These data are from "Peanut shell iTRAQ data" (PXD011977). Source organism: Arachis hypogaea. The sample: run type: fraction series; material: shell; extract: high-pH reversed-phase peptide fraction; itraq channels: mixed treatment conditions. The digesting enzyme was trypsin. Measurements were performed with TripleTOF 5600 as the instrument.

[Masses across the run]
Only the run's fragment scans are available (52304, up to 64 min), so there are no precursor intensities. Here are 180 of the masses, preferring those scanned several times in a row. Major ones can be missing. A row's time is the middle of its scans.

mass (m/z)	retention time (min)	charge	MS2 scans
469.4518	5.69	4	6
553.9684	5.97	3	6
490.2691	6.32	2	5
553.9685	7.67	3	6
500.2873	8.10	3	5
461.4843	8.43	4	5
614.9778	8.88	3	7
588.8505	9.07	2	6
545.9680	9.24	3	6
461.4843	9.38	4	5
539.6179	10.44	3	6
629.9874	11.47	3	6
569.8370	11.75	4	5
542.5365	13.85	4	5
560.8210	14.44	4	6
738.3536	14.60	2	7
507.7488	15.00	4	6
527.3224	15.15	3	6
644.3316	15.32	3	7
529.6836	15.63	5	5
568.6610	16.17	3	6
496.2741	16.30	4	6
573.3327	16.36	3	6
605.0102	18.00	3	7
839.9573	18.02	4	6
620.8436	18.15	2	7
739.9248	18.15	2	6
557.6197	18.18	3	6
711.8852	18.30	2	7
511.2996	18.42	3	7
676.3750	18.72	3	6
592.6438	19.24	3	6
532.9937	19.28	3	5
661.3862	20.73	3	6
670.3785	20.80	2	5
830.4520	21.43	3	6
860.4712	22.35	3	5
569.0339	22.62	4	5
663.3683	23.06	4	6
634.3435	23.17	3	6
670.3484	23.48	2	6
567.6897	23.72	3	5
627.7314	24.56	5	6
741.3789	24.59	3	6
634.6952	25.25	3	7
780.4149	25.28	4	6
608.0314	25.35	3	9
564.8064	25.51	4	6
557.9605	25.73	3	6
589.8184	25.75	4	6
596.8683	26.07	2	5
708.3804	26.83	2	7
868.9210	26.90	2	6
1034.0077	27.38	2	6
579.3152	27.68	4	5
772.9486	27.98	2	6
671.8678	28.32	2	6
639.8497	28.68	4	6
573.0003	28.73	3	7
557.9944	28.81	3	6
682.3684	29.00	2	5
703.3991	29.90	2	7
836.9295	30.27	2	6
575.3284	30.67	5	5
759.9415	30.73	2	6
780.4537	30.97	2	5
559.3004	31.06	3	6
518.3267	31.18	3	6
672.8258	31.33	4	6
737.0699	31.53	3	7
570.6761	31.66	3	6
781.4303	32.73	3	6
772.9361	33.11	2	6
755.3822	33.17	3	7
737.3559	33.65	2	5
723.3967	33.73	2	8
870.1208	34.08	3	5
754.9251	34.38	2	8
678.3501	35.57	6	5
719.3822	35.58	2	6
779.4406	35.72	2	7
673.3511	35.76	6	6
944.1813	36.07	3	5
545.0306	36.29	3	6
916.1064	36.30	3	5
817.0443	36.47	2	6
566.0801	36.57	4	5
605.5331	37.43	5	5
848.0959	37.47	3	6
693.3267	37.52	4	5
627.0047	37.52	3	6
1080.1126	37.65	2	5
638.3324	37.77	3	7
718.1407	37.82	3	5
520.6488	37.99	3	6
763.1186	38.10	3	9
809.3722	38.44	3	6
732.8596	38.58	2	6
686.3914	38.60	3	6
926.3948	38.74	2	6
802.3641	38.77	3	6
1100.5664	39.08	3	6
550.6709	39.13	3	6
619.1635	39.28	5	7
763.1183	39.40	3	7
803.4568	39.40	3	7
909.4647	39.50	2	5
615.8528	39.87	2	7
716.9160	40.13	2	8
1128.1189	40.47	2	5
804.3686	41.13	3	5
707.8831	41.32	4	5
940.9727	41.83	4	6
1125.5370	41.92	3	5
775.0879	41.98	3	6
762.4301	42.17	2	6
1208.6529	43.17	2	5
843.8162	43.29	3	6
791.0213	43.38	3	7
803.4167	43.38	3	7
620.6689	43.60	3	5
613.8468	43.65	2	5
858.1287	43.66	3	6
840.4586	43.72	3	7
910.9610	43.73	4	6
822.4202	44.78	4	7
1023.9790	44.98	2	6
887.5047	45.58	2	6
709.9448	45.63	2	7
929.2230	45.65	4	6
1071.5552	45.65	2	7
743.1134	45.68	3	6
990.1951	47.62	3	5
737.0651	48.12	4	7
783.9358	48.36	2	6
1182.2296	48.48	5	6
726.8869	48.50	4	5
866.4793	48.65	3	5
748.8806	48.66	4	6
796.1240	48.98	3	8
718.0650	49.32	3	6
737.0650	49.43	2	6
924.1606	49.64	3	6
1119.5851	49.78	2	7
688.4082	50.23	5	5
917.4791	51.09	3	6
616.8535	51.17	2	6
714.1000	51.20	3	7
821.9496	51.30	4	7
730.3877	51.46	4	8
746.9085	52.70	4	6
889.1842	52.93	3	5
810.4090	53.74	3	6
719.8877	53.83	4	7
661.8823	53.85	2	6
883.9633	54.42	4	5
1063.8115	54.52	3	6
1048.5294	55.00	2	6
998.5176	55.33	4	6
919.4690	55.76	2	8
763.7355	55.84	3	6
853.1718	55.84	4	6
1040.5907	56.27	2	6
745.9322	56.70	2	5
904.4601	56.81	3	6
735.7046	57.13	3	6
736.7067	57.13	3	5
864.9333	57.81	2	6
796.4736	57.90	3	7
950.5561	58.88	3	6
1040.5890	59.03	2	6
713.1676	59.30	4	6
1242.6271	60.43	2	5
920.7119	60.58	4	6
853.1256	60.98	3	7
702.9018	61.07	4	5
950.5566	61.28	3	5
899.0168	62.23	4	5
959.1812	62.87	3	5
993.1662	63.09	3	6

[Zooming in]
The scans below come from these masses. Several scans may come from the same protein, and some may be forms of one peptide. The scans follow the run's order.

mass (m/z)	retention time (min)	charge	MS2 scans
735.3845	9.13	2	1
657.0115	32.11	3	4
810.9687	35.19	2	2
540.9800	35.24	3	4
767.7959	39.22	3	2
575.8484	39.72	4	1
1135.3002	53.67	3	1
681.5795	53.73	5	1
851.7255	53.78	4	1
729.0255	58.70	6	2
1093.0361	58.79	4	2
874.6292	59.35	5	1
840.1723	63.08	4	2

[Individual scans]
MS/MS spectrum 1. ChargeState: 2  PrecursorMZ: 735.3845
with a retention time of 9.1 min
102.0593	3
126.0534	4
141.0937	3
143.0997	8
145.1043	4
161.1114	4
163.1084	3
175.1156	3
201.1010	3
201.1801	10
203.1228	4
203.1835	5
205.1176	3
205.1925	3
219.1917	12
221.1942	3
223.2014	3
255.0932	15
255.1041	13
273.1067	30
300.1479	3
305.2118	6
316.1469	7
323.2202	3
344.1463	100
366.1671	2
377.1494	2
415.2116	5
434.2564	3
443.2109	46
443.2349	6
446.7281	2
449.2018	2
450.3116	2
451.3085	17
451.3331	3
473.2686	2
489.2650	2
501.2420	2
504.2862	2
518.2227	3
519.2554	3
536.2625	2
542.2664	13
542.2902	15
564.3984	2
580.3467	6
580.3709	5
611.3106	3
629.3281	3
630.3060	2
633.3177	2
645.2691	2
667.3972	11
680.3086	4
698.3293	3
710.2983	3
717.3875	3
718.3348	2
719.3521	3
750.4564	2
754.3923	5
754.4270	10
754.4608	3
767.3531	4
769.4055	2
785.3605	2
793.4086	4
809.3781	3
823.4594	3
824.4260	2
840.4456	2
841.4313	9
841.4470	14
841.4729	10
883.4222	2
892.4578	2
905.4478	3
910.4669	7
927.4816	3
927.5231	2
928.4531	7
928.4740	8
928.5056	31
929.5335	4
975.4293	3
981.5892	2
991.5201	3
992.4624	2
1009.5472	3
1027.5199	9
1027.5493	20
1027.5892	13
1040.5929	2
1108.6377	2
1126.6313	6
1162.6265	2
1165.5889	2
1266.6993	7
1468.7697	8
Hits:
1. (ac)-TEAVVSSSSEK(itraq8) [0.99]
From: Activator of Hsp90 ATPase AHSA1-like N-terminal domain-containing protein (Ahy_B05g074542, A0A444YZ69)
Identified fragments: b2-H2O 255.0932, b2 273.1067, intact tag 305.2118, a3 316.1469, b3 344.1463, b4 443.2109, b5 542.2902, y2 580.3709, b6-H2O 611.3106, y3 667.3972, b7-H2O 698.3293, y4 754.4270, b8-H2O 785.3605, y5-H2O 823.4594, y5-NH3 824.4260, y5 841.4470, y6-H2O 910.4669, y6 928.4740, y7-H2O 1009.5472, y7 1027.5493, y8 1126.6313

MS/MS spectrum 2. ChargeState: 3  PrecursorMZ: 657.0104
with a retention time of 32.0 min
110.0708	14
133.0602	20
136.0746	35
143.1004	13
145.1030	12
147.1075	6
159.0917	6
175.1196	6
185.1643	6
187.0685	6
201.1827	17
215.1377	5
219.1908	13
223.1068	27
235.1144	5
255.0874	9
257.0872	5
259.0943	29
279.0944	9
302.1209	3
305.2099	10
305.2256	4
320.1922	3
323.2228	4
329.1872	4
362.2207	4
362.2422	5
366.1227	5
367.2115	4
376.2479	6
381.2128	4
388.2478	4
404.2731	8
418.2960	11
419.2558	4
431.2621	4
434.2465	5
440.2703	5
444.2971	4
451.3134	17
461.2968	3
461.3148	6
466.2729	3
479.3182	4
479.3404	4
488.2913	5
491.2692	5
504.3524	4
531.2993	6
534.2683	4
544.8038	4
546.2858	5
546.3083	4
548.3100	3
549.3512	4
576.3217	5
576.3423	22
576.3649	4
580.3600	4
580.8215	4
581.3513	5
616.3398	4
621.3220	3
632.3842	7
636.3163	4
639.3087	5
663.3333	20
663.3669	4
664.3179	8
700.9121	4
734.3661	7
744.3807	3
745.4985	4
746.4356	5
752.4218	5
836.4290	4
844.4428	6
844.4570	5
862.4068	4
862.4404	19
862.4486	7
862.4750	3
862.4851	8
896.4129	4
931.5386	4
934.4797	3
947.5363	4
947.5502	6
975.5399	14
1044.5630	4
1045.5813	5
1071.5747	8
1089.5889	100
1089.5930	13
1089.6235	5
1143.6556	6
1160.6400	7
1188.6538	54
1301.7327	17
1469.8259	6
Hits: no confident match

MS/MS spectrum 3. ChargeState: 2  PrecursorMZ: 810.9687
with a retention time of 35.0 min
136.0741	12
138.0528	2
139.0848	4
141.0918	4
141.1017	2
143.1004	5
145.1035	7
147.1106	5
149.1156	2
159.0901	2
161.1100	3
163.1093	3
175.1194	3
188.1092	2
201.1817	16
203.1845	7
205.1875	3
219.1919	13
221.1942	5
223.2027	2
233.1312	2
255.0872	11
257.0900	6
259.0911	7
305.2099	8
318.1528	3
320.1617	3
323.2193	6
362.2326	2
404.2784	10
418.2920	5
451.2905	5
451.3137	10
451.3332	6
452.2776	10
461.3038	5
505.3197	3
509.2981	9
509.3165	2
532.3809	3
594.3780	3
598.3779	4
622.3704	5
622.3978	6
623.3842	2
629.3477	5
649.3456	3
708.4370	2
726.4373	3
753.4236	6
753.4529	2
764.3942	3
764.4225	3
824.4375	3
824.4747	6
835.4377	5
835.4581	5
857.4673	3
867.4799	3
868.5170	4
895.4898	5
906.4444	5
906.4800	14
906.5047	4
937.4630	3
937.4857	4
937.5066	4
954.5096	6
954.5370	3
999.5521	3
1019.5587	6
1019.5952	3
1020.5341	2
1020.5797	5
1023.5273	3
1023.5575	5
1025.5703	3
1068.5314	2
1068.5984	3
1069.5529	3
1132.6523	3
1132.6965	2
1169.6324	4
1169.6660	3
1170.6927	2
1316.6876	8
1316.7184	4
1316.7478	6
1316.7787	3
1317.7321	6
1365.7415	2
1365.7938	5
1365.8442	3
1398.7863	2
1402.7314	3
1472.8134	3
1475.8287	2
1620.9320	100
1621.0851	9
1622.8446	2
Hits:
1. (itraq8)-FGLMAAQFK(itraq8) [0.90]
From: NAD(P)H dehydrogenase (quinone) (Ahy_A02g005799, A0A445DRP4)
Identified fragments: intact tag 305.2099, y1 451.3137, b1 452.2776, b2 509.2981, a3 594.3780, y2 598.3779, b3 622.3978, y3 726.4373, b4 753.4236, b5 824.4747, y5 868.5170, b6 895.4898, y6 999.5521, b7 1023.5575, y8 1169.6660, precursor 1620.9320

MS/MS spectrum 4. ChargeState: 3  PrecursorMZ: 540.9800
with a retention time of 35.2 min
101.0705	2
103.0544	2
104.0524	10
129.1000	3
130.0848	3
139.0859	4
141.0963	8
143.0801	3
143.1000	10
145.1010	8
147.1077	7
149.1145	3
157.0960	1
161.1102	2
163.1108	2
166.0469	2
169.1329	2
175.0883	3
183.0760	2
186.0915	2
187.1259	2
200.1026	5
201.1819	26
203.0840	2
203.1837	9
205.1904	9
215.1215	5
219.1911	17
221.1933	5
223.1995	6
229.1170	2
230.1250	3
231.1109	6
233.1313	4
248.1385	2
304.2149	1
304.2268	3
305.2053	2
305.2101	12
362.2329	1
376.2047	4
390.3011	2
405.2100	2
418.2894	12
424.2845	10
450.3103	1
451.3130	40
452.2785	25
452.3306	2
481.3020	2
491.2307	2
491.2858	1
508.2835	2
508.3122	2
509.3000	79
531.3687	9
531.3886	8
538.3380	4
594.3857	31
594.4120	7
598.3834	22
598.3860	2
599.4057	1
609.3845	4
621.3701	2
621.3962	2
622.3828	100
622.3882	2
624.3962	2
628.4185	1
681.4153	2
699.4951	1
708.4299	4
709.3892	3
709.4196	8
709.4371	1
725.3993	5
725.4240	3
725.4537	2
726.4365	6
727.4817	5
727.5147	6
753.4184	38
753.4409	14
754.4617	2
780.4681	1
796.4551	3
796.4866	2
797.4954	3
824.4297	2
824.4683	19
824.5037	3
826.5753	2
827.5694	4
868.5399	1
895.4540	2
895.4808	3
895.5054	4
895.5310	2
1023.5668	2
Same neutral mass as scan 3, at another charge and at about the same time. Shared peaks include scan 3's b3, b4, b5, b6, b7, y1, y2 and y3.
Hits:
1. (itraq8)-FGLMAAQFK(itraq8) [0.99]
From: NAD(P)H dehydrogenase (quinone) (Ahy_A02g005799, A0A445DRP4)
Identified fragments: Imm-Q 101.0705, Imm-M 104.0524, intact tag 305.2101, a1 424.2845, y1 451.3130, b1 452.2785, a2 481.3020, b2-H2O 491.2858, b2 509.3000, a3 594.3857, y2 598.3860, b3 622.3882, y3-H2O 708.4299, y3-NH3 709.4196, y3-H2O isotope 709.4371, y3 726.4365, b4 753.4184, y4-NH3 780.4681, y4 797.4954, b5 824.4683, b6 895.5054, b7 1023.5668

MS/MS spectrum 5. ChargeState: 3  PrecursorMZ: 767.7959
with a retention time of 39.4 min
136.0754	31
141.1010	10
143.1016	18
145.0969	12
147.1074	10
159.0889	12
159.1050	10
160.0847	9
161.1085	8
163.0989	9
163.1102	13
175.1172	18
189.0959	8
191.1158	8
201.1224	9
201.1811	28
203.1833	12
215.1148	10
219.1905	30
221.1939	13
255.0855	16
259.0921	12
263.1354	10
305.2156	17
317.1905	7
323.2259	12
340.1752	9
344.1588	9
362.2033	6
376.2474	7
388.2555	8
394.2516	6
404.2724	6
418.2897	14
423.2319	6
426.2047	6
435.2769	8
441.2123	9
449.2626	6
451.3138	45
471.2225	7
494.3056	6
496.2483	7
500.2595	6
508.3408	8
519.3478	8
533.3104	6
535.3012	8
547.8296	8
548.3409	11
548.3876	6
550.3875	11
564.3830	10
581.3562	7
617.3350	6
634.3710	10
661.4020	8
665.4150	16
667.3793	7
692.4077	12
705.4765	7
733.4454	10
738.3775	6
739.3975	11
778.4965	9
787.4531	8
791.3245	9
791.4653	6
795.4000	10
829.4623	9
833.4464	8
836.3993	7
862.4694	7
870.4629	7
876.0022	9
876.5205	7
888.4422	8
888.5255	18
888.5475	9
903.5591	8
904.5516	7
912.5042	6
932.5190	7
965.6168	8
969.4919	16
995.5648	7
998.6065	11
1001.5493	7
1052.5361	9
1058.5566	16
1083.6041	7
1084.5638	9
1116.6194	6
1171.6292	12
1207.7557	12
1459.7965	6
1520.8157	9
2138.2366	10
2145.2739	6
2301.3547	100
Hits:
1. (itraq8)-K(itraq8)IDELVSELDVK(itraq8) with an M+1 precursor [0.85]
2. something unlisted [0.15]
From: Glutamine-dependent NAD(+) synthetase (Ahy_A04g019399, A0A445DG18)
Identified fragments: y1 451.3138, b4 2+ 547.8296, y2 550.3875, y3 665.4150, y4 778.4965, b10 2+ 876.0022, b3 965.6168, b5 1207.7557

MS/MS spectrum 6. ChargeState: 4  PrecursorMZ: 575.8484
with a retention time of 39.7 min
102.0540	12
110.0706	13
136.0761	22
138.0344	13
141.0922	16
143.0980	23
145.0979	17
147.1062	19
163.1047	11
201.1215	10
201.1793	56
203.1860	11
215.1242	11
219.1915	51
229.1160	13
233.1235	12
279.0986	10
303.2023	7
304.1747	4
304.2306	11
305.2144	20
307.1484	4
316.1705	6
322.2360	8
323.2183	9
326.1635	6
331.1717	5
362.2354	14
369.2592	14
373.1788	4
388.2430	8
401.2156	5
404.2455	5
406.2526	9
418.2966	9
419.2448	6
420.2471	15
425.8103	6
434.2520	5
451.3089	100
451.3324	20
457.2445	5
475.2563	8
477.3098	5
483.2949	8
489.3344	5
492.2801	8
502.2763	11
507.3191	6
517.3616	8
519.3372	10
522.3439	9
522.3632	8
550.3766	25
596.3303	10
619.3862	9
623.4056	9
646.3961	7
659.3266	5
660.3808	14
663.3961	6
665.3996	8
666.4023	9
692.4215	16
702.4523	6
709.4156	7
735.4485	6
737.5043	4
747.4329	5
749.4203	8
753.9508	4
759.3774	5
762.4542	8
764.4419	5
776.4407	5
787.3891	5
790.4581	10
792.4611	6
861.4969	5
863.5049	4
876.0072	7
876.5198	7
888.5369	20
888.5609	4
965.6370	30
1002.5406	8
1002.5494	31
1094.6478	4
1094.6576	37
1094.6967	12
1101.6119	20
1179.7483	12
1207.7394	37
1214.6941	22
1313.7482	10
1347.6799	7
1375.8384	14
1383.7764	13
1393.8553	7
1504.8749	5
Hits:
1. (itraq8)-K(itraq8)IDELVSELDVK(itraq8) [0.99]
From: Glutamine-dependent NAD(+) synthetase (Ahy_A04g019399, A0A445DG18)
Identified fragments: Imm-E 102.0540, intact tag 305.2144, b1 2+ 369.2592, b2 2+ 425.8103, y2 550.3766, b1 737.5043, b10 2+ 876.0072, b3 965.6370, b4 1094.6576, a5 1179.7483, b5 1207.7394, b7-H2O 1375.8384, b7 1393.8553, b8-H2O 1504.8749

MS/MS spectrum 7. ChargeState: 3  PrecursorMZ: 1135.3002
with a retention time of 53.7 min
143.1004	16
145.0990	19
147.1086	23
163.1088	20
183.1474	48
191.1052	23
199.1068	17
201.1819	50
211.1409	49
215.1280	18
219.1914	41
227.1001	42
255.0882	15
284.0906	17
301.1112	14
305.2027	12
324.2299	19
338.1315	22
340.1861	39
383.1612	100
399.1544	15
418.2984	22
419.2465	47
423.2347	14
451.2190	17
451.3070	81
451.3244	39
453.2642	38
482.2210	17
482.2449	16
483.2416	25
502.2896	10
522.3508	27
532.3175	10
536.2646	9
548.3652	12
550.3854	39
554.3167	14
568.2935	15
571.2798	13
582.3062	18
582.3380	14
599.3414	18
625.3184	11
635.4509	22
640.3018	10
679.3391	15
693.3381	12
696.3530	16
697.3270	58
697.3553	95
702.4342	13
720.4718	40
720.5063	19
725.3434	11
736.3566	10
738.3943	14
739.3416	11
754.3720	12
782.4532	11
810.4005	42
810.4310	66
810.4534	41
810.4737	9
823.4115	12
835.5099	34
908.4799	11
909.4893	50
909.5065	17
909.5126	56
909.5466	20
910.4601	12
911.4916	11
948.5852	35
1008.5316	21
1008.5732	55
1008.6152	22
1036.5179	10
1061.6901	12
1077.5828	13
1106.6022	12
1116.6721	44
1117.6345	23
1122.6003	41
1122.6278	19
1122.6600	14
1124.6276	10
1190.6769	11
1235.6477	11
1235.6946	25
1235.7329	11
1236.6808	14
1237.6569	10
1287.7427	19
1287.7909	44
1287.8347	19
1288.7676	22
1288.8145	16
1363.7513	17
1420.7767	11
Hits:
1. (itraq8)-NYDIVVNIQGDEPLIEPEIIDGIVK(itraq8) [0.99]
From: 3-deoxy-manno-octulosonate cytidylyltransferase (Ahy_B08g092689, A0A444Y4J8)
Identified fragments: PLI internal 324.2299, EPL internal 340.1861, GDEP internal 399.1544, y1 451.3244, y7-H2O 2+ 522.3508, y2 550.3854, a2 554.3167, PEIIDG internal 625.3184, b3-H2O 679.3391, b3 697.3553, y4 720.5063, b4 810.4310, y5 835.5099, b5 909.5065, y6 948.5852, b6 1008.5732, y7 1061.6901, b7 1122.6003, b8 1235.6946, y9 1287.7909, b9 1363.7513, b10 1420.7767

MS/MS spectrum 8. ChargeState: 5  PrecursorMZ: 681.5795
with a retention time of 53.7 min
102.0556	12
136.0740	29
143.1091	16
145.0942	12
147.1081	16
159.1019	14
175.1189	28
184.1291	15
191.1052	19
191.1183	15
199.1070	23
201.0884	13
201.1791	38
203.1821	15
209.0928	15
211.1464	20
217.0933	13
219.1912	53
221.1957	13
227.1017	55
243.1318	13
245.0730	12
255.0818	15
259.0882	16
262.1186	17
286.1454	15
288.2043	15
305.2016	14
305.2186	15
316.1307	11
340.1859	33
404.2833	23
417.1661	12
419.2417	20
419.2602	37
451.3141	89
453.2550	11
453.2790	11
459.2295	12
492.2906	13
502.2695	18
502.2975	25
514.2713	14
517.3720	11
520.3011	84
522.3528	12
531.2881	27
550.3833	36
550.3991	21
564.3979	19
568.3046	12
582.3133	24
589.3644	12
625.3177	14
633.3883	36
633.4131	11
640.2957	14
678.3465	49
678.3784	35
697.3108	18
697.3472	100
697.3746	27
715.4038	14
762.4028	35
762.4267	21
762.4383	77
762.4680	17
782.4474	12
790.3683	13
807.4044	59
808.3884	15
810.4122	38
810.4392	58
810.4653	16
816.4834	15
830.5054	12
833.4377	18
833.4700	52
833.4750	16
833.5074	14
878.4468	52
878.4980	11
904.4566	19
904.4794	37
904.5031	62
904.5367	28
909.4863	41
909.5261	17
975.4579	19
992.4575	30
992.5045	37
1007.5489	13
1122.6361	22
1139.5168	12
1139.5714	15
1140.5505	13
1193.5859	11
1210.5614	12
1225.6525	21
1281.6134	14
Same neutral mass as scan 7, at another charge and at about the same time. The peaks in common include scan 7's b3, b4, b5, y1 and y2.
Hits:
1. (itraq8)-NYDIVVNIQGDEPLIEPEIIDGIVK(itraq8) [0.90]
From: 3-deoxy-manno-octulosonate cytidylyltransferase (Ahy_B08g092689, A0A444Y4J8)
Identified fragments: Imm-E 102.0556, Imm-Y 136.0740, b1 419.2602, y1 451.3141, y2 550.3833, b2 582.3133, b3 697.3472, b4 810.4392, b5 909.4863
Looks chimeric with: (itraq8)-NTLEAAFNAEFNEIR/3 at m/z 681.69, with y1 175.1189, b2 520.3011, y4 531.2881, b3 633.3883, b4 762.4267, b6 904.5031, y11 1281.6134

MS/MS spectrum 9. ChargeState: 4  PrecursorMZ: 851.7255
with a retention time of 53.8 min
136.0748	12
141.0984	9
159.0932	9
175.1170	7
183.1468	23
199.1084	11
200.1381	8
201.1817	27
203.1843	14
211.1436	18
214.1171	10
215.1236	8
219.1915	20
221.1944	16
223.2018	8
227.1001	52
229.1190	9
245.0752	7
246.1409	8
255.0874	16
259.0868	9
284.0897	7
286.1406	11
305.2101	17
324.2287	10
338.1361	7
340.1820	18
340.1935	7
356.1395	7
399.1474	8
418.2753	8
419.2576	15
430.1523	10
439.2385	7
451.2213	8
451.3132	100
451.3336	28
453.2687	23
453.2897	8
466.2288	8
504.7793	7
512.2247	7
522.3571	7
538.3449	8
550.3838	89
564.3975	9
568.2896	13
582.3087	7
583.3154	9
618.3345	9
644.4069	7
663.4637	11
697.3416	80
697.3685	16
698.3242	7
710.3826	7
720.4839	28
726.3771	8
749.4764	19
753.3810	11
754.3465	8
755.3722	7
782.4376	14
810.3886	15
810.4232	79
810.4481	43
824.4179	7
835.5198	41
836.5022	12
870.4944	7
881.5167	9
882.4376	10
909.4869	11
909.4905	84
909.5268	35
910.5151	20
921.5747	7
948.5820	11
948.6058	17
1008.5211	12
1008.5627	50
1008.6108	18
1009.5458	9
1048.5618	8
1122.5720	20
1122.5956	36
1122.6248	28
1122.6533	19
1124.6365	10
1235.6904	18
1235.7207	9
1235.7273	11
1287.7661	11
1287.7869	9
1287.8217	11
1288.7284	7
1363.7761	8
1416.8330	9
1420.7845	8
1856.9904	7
Same neutral mass as scan 7, in a different charge state and at about the same time. Recurring here: that scan's b8, b9, b10, y1, y2, y5, y6 and y9.
Hits:
1. (itraq8)-NYDIVVNIQGDEPLIEPEIIDGIVK(itraq8) [0.99]
From: 3-deoxy-manno-octulosonate cytidylyltransferase (Ahy_B08g092689, A0A444Y4J8)
Identified fragments: Imm-Y 136.0748, PL-CO internal 183.1468, EP-CO internal 199.1084, PL internal 211.1436, VN internal 214.1171, EP internal 227.1001, DI internal 229.1190, DE internal 245.0752, IDG internal 286.1406, intact tag 305.2101, PLI internal 324.2287, GDEP internal 399.1474, b1 419.2576, QGDE internal 430.1523, y1 451.3132, EPLI internal 453.2687, y2 550.3838, b2 582.3087, y9 2+ 644.4069, y3 663.4637, b3 697.3416, y4 720.4839, b4 810.4232, y5 835.5198, b5 909.4905, y6 948.6058, b6 1008.5627, b7 1122.5956, b8 1235.6904, y9 1287.7869, y21-H2O 2+ 1288.7284, b9 1363.7761, y10 1416.8330, b10 1420.7845, b14-H2O 1856.9904

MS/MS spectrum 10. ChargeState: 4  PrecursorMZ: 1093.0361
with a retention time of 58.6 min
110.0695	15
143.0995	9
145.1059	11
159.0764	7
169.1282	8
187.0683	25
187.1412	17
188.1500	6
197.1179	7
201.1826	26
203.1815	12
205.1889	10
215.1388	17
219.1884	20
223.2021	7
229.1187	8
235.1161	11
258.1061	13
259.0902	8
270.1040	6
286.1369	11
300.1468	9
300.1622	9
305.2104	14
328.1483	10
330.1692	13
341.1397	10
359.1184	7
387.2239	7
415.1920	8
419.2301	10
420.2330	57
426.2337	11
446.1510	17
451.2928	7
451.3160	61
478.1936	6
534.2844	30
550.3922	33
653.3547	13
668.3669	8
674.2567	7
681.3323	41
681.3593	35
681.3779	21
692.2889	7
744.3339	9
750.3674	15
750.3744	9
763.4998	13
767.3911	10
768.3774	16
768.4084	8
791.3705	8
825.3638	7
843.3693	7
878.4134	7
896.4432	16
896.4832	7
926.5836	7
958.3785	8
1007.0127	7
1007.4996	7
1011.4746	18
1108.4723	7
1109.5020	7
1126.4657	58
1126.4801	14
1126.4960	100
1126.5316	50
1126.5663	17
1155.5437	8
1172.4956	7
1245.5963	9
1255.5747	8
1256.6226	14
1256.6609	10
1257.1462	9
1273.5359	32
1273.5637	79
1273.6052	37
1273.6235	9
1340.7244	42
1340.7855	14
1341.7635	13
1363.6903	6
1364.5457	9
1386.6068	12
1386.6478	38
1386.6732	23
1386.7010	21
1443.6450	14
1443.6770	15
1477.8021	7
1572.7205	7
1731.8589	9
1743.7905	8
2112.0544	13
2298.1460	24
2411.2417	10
Hits:
1. (itraq8)-DNFSQDDFLGEATITLDAVFDEGSHPETSYNVVK(itraq8) [0.99]
From: C2 domain-containing protein (Ahy_B02g058041, A0A445ADP2)
Identified fragments: Imm-H 110.0695, TI internal 215.1388, LD internal 229.1187, PET internal 328.1483, TLD internal 330.1692, QDD internal 359.1184, ATIT internal 387.2239, b1 420.2330, SQDD internal 446.1510, y1 451.3160, FSQD internal 478.1936, b2 534.2844, y2 550.3922, a3 653.3547, b3 681.3593, PETSYN internal 692.2889, b4-H2O 750.3744, y4 763.4998, b4 768.3774, b5 896.4432, y15 2+ 1007.0127, b6 1011.4746, b7-H2O 1108.4723, b7 1126.4960, b8-H2O 1255.5747, y20 2+ 1256.6226, b8 1273.5637, y9 1340.7244, y22 2+ 1363.6903, b9 1386.6478, b10 1443.6770, y10 1477.8021, b11 1572.7205, y16 2112.0544, y18 2298.1460, y19 2411.2417

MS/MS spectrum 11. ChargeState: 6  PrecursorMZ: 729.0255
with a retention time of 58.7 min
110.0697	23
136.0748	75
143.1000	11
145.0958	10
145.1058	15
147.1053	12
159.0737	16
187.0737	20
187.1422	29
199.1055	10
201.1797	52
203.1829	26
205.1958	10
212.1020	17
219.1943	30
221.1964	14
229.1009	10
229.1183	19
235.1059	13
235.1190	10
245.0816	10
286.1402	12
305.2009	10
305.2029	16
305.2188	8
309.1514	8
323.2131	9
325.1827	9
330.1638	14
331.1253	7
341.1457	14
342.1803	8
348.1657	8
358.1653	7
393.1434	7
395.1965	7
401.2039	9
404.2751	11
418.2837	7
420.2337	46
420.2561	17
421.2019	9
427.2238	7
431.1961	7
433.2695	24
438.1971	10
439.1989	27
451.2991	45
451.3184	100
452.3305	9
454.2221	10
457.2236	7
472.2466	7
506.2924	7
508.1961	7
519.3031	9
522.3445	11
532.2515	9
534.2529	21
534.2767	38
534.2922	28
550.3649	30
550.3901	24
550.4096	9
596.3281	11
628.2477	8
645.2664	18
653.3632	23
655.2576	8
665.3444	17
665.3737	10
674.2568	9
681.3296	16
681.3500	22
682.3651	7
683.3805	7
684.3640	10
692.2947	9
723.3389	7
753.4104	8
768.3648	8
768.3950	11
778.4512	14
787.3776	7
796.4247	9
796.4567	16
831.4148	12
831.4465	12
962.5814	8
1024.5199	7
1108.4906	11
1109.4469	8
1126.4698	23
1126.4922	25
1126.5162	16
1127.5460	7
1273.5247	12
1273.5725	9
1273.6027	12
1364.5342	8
Same neutral mass as scan 10, at another charge and at about the same time. The peaks in common include that scan's b1, b2, b3, b4, b7, b8, y1 and y2.
Hits:
1. (itraq8)-DNFSQDDFLGEATITLDAVFDEGSHPETSYNVVK(itraq8) [0.60]
2. something unlisted [0.40]
From: C2 domain-containing protein (Ahy_B02g058041, A0A445ADP2), if the peptide is right
Identified fragments: Imm-H 110.0697, Imm-Y 136.0748, DAV internal 286.1402, TLD internal 330.1638, SQD internal 331.1253, TLDA internal 401.2039, b1 420.2337, y1 451.3184, a2 506.2924, b2 534.2767, y2 550.3901, a3 653.3632, b3 681.3500, b4 768.3950, b7-H2O 1108.4906, b7-NH3 1109.4469, b7 1126.4922, b8 1273.5725

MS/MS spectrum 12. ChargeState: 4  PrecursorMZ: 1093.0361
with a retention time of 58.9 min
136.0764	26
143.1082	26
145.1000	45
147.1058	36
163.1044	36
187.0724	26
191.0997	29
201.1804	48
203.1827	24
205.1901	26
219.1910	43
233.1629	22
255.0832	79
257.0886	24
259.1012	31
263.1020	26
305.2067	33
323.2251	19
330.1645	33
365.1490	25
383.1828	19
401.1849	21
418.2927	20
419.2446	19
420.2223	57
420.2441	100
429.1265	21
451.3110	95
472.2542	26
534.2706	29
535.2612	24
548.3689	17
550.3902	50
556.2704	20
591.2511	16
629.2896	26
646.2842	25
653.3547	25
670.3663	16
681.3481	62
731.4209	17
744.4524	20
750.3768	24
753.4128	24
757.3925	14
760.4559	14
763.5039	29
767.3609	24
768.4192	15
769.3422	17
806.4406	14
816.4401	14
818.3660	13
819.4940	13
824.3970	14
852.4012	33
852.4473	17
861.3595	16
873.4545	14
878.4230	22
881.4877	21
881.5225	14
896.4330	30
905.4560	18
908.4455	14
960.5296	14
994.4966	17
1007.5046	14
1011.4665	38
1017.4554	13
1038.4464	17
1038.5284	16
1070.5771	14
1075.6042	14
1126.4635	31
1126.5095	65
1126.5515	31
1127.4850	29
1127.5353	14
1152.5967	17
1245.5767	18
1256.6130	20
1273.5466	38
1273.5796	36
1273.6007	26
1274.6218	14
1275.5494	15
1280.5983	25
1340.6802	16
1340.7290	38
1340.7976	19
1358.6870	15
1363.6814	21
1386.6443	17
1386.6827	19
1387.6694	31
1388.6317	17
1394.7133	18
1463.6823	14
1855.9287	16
The same precursor as scan 10 and at about the same time. Recurring here: that scan's b8, b9, y1, y2, y4, y9, y20 2+ and y22 2+.
Hits:
1. (itraq8)-DNFSQDDFLGEATITLDAVFDEGSHPETSYNVVK(itraq8) [0.90]
From: C2 domain-containing protein (Ahy_B02g058041, A0A445ADP2)
Identified fragments: Imm-Y 136.0764, TLD internal 330.1645, b1 420.2441, y1 451.3110, y2 550.3902, a3 653.3547, b3 681.3481, b4-H2O 750.3768, y4 763.5039, b5-H2O 878.4230, b5 896.4330, b6 1011.4665, b7 1126.5095, y20 2+ 1256.6130, b8 1273.5796, y9 1340.7290, y22 2+ 1363.6814, b9 1386.6443

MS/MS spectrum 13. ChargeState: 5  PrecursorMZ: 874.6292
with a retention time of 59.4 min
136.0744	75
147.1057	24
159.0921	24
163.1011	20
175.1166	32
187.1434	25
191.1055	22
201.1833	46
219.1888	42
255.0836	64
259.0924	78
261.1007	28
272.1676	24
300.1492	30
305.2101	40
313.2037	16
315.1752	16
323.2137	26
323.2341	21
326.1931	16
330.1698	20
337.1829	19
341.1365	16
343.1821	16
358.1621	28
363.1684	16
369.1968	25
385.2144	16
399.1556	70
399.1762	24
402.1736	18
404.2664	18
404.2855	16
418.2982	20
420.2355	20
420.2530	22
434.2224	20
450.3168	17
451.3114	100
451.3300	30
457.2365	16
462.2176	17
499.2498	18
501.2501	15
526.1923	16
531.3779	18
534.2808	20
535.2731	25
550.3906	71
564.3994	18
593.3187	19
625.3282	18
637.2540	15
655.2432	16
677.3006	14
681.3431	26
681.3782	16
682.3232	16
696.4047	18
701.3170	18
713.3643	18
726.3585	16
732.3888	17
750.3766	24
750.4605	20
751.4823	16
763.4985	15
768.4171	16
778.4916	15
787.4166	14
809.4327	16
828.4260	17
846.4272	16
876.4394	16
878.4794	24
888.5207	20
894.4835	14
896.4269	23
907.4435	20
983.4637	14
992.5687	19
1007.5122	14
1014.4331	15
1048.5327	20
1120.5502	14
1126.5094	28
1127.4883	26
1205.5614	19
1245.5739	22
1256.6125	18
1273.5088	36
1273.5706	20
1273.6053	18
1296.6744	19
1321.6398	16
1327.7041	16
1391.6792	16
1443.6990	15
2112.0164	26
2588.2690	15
Same neutral mass as scan 10, at another charge. The peaks in common include scan 10's b5, b7, b8, y1, y2, y4, y16 and y20 2+.
Hits:
1. (itraq8)-DNFSQDDFLGEATITLDAVFDEGSHPETSYNVVK(itraq8) [0.90]
From: C2 domain-containing protein (Ahy_B02g058041, A0A445ADP2)
Identified fragments: Imm-Y 136.0744, intact tag 305.2101, b1 420.2355, y1 451.3114, b2 534.2808, y2 550.3906, b3 681.3431, b4-H2O 750.3766, y4 763.4985, b5 896.4269, b7 1126.5094, y20 2+ 1256.6125, b8 1273.5706, y16 2112.0164

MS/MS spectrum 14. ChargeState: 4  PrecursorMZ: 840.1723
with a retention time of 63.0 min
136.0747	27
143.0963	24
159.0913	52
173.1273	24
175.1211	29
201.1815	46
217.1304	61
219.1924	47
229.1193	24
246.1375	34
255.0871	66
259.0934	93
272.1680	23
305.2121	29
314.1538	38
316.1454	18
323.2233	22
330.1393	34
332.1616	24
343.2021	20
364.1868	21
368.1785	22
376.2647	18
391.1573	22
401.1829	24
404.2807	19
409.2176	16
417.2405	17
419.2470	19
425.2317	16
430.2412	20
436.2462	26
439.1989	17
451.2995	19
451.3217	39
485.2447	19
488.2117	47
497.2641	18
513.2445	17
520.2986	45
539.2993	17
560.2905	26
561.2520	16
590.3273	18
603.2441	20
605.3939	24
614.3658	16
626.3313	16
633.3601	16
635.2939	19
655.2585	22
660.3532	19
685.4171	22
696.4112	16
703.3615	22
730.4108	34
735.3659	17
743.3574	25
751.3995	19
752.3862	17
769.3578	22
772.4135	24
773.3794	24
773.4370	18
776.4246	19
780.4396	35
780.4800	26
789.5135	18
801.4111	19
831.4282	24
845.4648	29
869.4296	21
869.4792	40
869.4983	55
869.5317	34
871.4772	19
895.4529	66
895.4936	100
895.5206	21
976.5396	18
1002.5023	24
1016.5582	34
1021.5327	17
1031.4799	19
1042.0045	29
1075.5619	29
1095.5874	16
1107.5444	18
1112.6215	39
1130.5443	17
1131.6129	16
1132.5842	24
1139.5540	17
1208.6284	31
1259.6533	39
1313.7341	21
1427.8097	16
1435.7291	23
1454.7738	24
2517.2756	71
Hits:
1. (itraq8)-TNIFDPFSLDVWDPFQDFPSAALSAPR [0.90]
From: SHSP domain-containing protein (Ahy_A07g032017, A0A444YD22)
Identified fragments: Imm-W 159.0913, y1 175.1211, y2 272.1680, intact tag 305.2121, y3 343.2021, y4 430.2412, b2 520.2986, a3 605.3939, y6 614.3658, y14 2+ 752.3862, y9 869.4792, b5 895.4936, y10 1016.5582, b8-H2O 1208.6284, y12 1259.6533, b10 1454.7738

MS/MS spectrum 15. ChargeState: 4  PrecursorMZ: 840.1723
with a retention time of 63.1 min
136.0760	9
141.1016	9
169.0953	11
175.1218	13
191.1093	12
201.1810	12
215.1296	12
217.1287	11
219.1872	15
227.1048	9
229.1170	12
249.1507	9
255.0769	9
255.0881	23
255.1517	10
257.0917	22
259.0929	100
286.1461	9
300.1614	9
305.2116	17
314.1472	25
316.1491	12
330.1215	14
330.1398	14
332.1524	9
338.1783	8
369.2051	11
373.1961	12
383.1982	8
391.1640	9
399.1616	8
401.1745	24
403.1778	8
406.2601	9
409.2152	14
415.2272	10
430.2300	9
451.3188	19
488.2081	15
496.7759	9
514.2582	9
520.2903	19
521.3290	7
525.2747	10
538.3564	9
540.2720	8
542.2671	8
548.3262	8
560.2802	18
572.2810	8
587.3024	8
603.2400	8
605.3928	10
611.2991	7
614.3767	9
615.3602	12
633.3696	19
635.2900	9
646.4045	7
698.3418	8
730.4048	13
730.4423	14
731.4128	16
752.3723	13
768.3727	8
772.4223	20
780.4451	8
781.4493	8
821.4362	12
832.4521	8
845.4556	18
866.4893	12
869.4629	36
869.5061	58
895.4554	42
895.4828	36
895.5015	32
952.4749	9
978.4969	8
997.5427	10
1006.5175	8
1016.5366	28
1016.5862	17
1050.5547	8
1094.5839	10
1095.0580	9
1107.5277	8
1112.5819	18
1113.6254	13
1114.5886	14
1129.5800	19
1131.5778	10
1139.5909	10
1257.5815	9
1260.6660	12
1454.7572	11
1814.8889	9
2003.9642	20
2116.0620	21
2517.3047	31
Same precursor as scan 14 and at about the same time. The peaks in common include that scan's b5, b10, y1, y10 and y14 2+.
Hits:
1. (itraq8)-TNIFDPFSLDVWDPFQDFPSAALSAPR [0.90]
From: SHSP domain-containing protein (Ahy_A07g032017, A0A444YD22)
Identified fragments: y1 175.1218, intact tag 305.2116, b1 406.2601, a3 605.3928, y14 2+ 752.3723, y8 772.4223, b4 780.4451, b4 isotope 781.4493, b5 895.4828, y17 2+ 952.4749, y10 1016.5366, y11 1131.5778, b7 1139.5909, b10 1454.7572

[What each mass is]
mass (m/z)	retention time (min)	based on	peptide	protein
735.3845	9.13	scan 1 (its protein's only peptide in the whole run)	(ac)-TEAVVSSSSEK(itraq8)	Activator of Hsp90 ATPase AHSA1-like N-terminal domain-containing protein (A0A444YZ69) (rests on one peptide)
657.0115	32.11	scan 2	no label	-
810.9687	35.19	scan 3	(itraq8)-FGLMAAQFK(itraq8)	NAD(P)H dehydrogenase (quinone) (A0A445DRP4)
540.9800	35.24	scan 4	(itraq8)-FGLMAAQFK(itraq8)	NAD(P)H dehydrogenase (quinone) (A0A445DRP4)
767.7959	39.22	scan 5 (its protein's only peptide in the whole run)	(itraq8)-K(itraq8)IDELVSELDVK(itraq8) with an M+1 precursor	Glutamine-dependent NAD(+) synthetase (A0A445DG18) (rests on one peptide)
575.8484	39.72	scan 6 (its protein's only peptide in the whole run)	(itraq8)-K(itraq8)IDELVSELDVK(itraq8)	Glutamine-dependent NAD(+) synthetase (A0A445DG18) (rests on one peptide)
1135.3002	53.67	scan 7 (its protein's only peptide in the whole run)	(itraq8)-NYDIVVNIQGDEPLIEPEIIDGIVK(itraq8)	3-deoxy-manno-octulosonate cytidylyltransferase (A0A444Y4J8) (rests on one peptide)
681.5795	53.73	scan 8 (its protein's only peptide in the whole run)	(itraq8)-NYDIVVNIQGDEPLIEPEIIDGIVK(itraq8)	3-deoxy-manno-octulosonate cytidylyltransferase (A0A444Y4J8) (rests on one peptide)
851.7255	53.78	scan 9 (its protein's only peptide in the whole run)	(itraq8)-NYDIVVNIQGDEPLIEPEIIDGIVK(itraq8)	3-deoxy-manno-octulosonate cytidylyltransferase (A0A444Y4J8) (rests on one peptide)
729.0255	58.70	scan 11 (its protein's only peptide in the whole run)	(itraq8)-DNFSQDDFLGEATITLDAVFDEGSHPETSYNVVK(itraq8) (uncertain)	C2 domain-containing protein (A0A445ADP2), if the peptide is right (rests on one peptide)
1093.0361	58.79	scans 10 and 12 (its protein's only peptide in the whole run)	(itraq8)-DNFSQDDFLGEATITLDAVFDEGSHPETSYNVVK(itraq8)	C2 domain-containing protein (A0A445ADP2) (rests on one peptide)
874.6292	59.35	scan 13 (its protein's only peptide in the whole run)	(itraq8)-DNFSQDDFLGEATITLDAVFDEGSHPETSYNVVK(itraq8)	C2 domain-containing protein (A0A445ADP2) (rests on one peptide)
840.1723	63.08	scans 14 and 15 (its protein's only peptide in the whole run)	(itraq8)-TNIFDPFSLDVWDPFQDFPSAALSAPR	SHSP domain-containing protein (A0A444YD22) (rests on one peptide)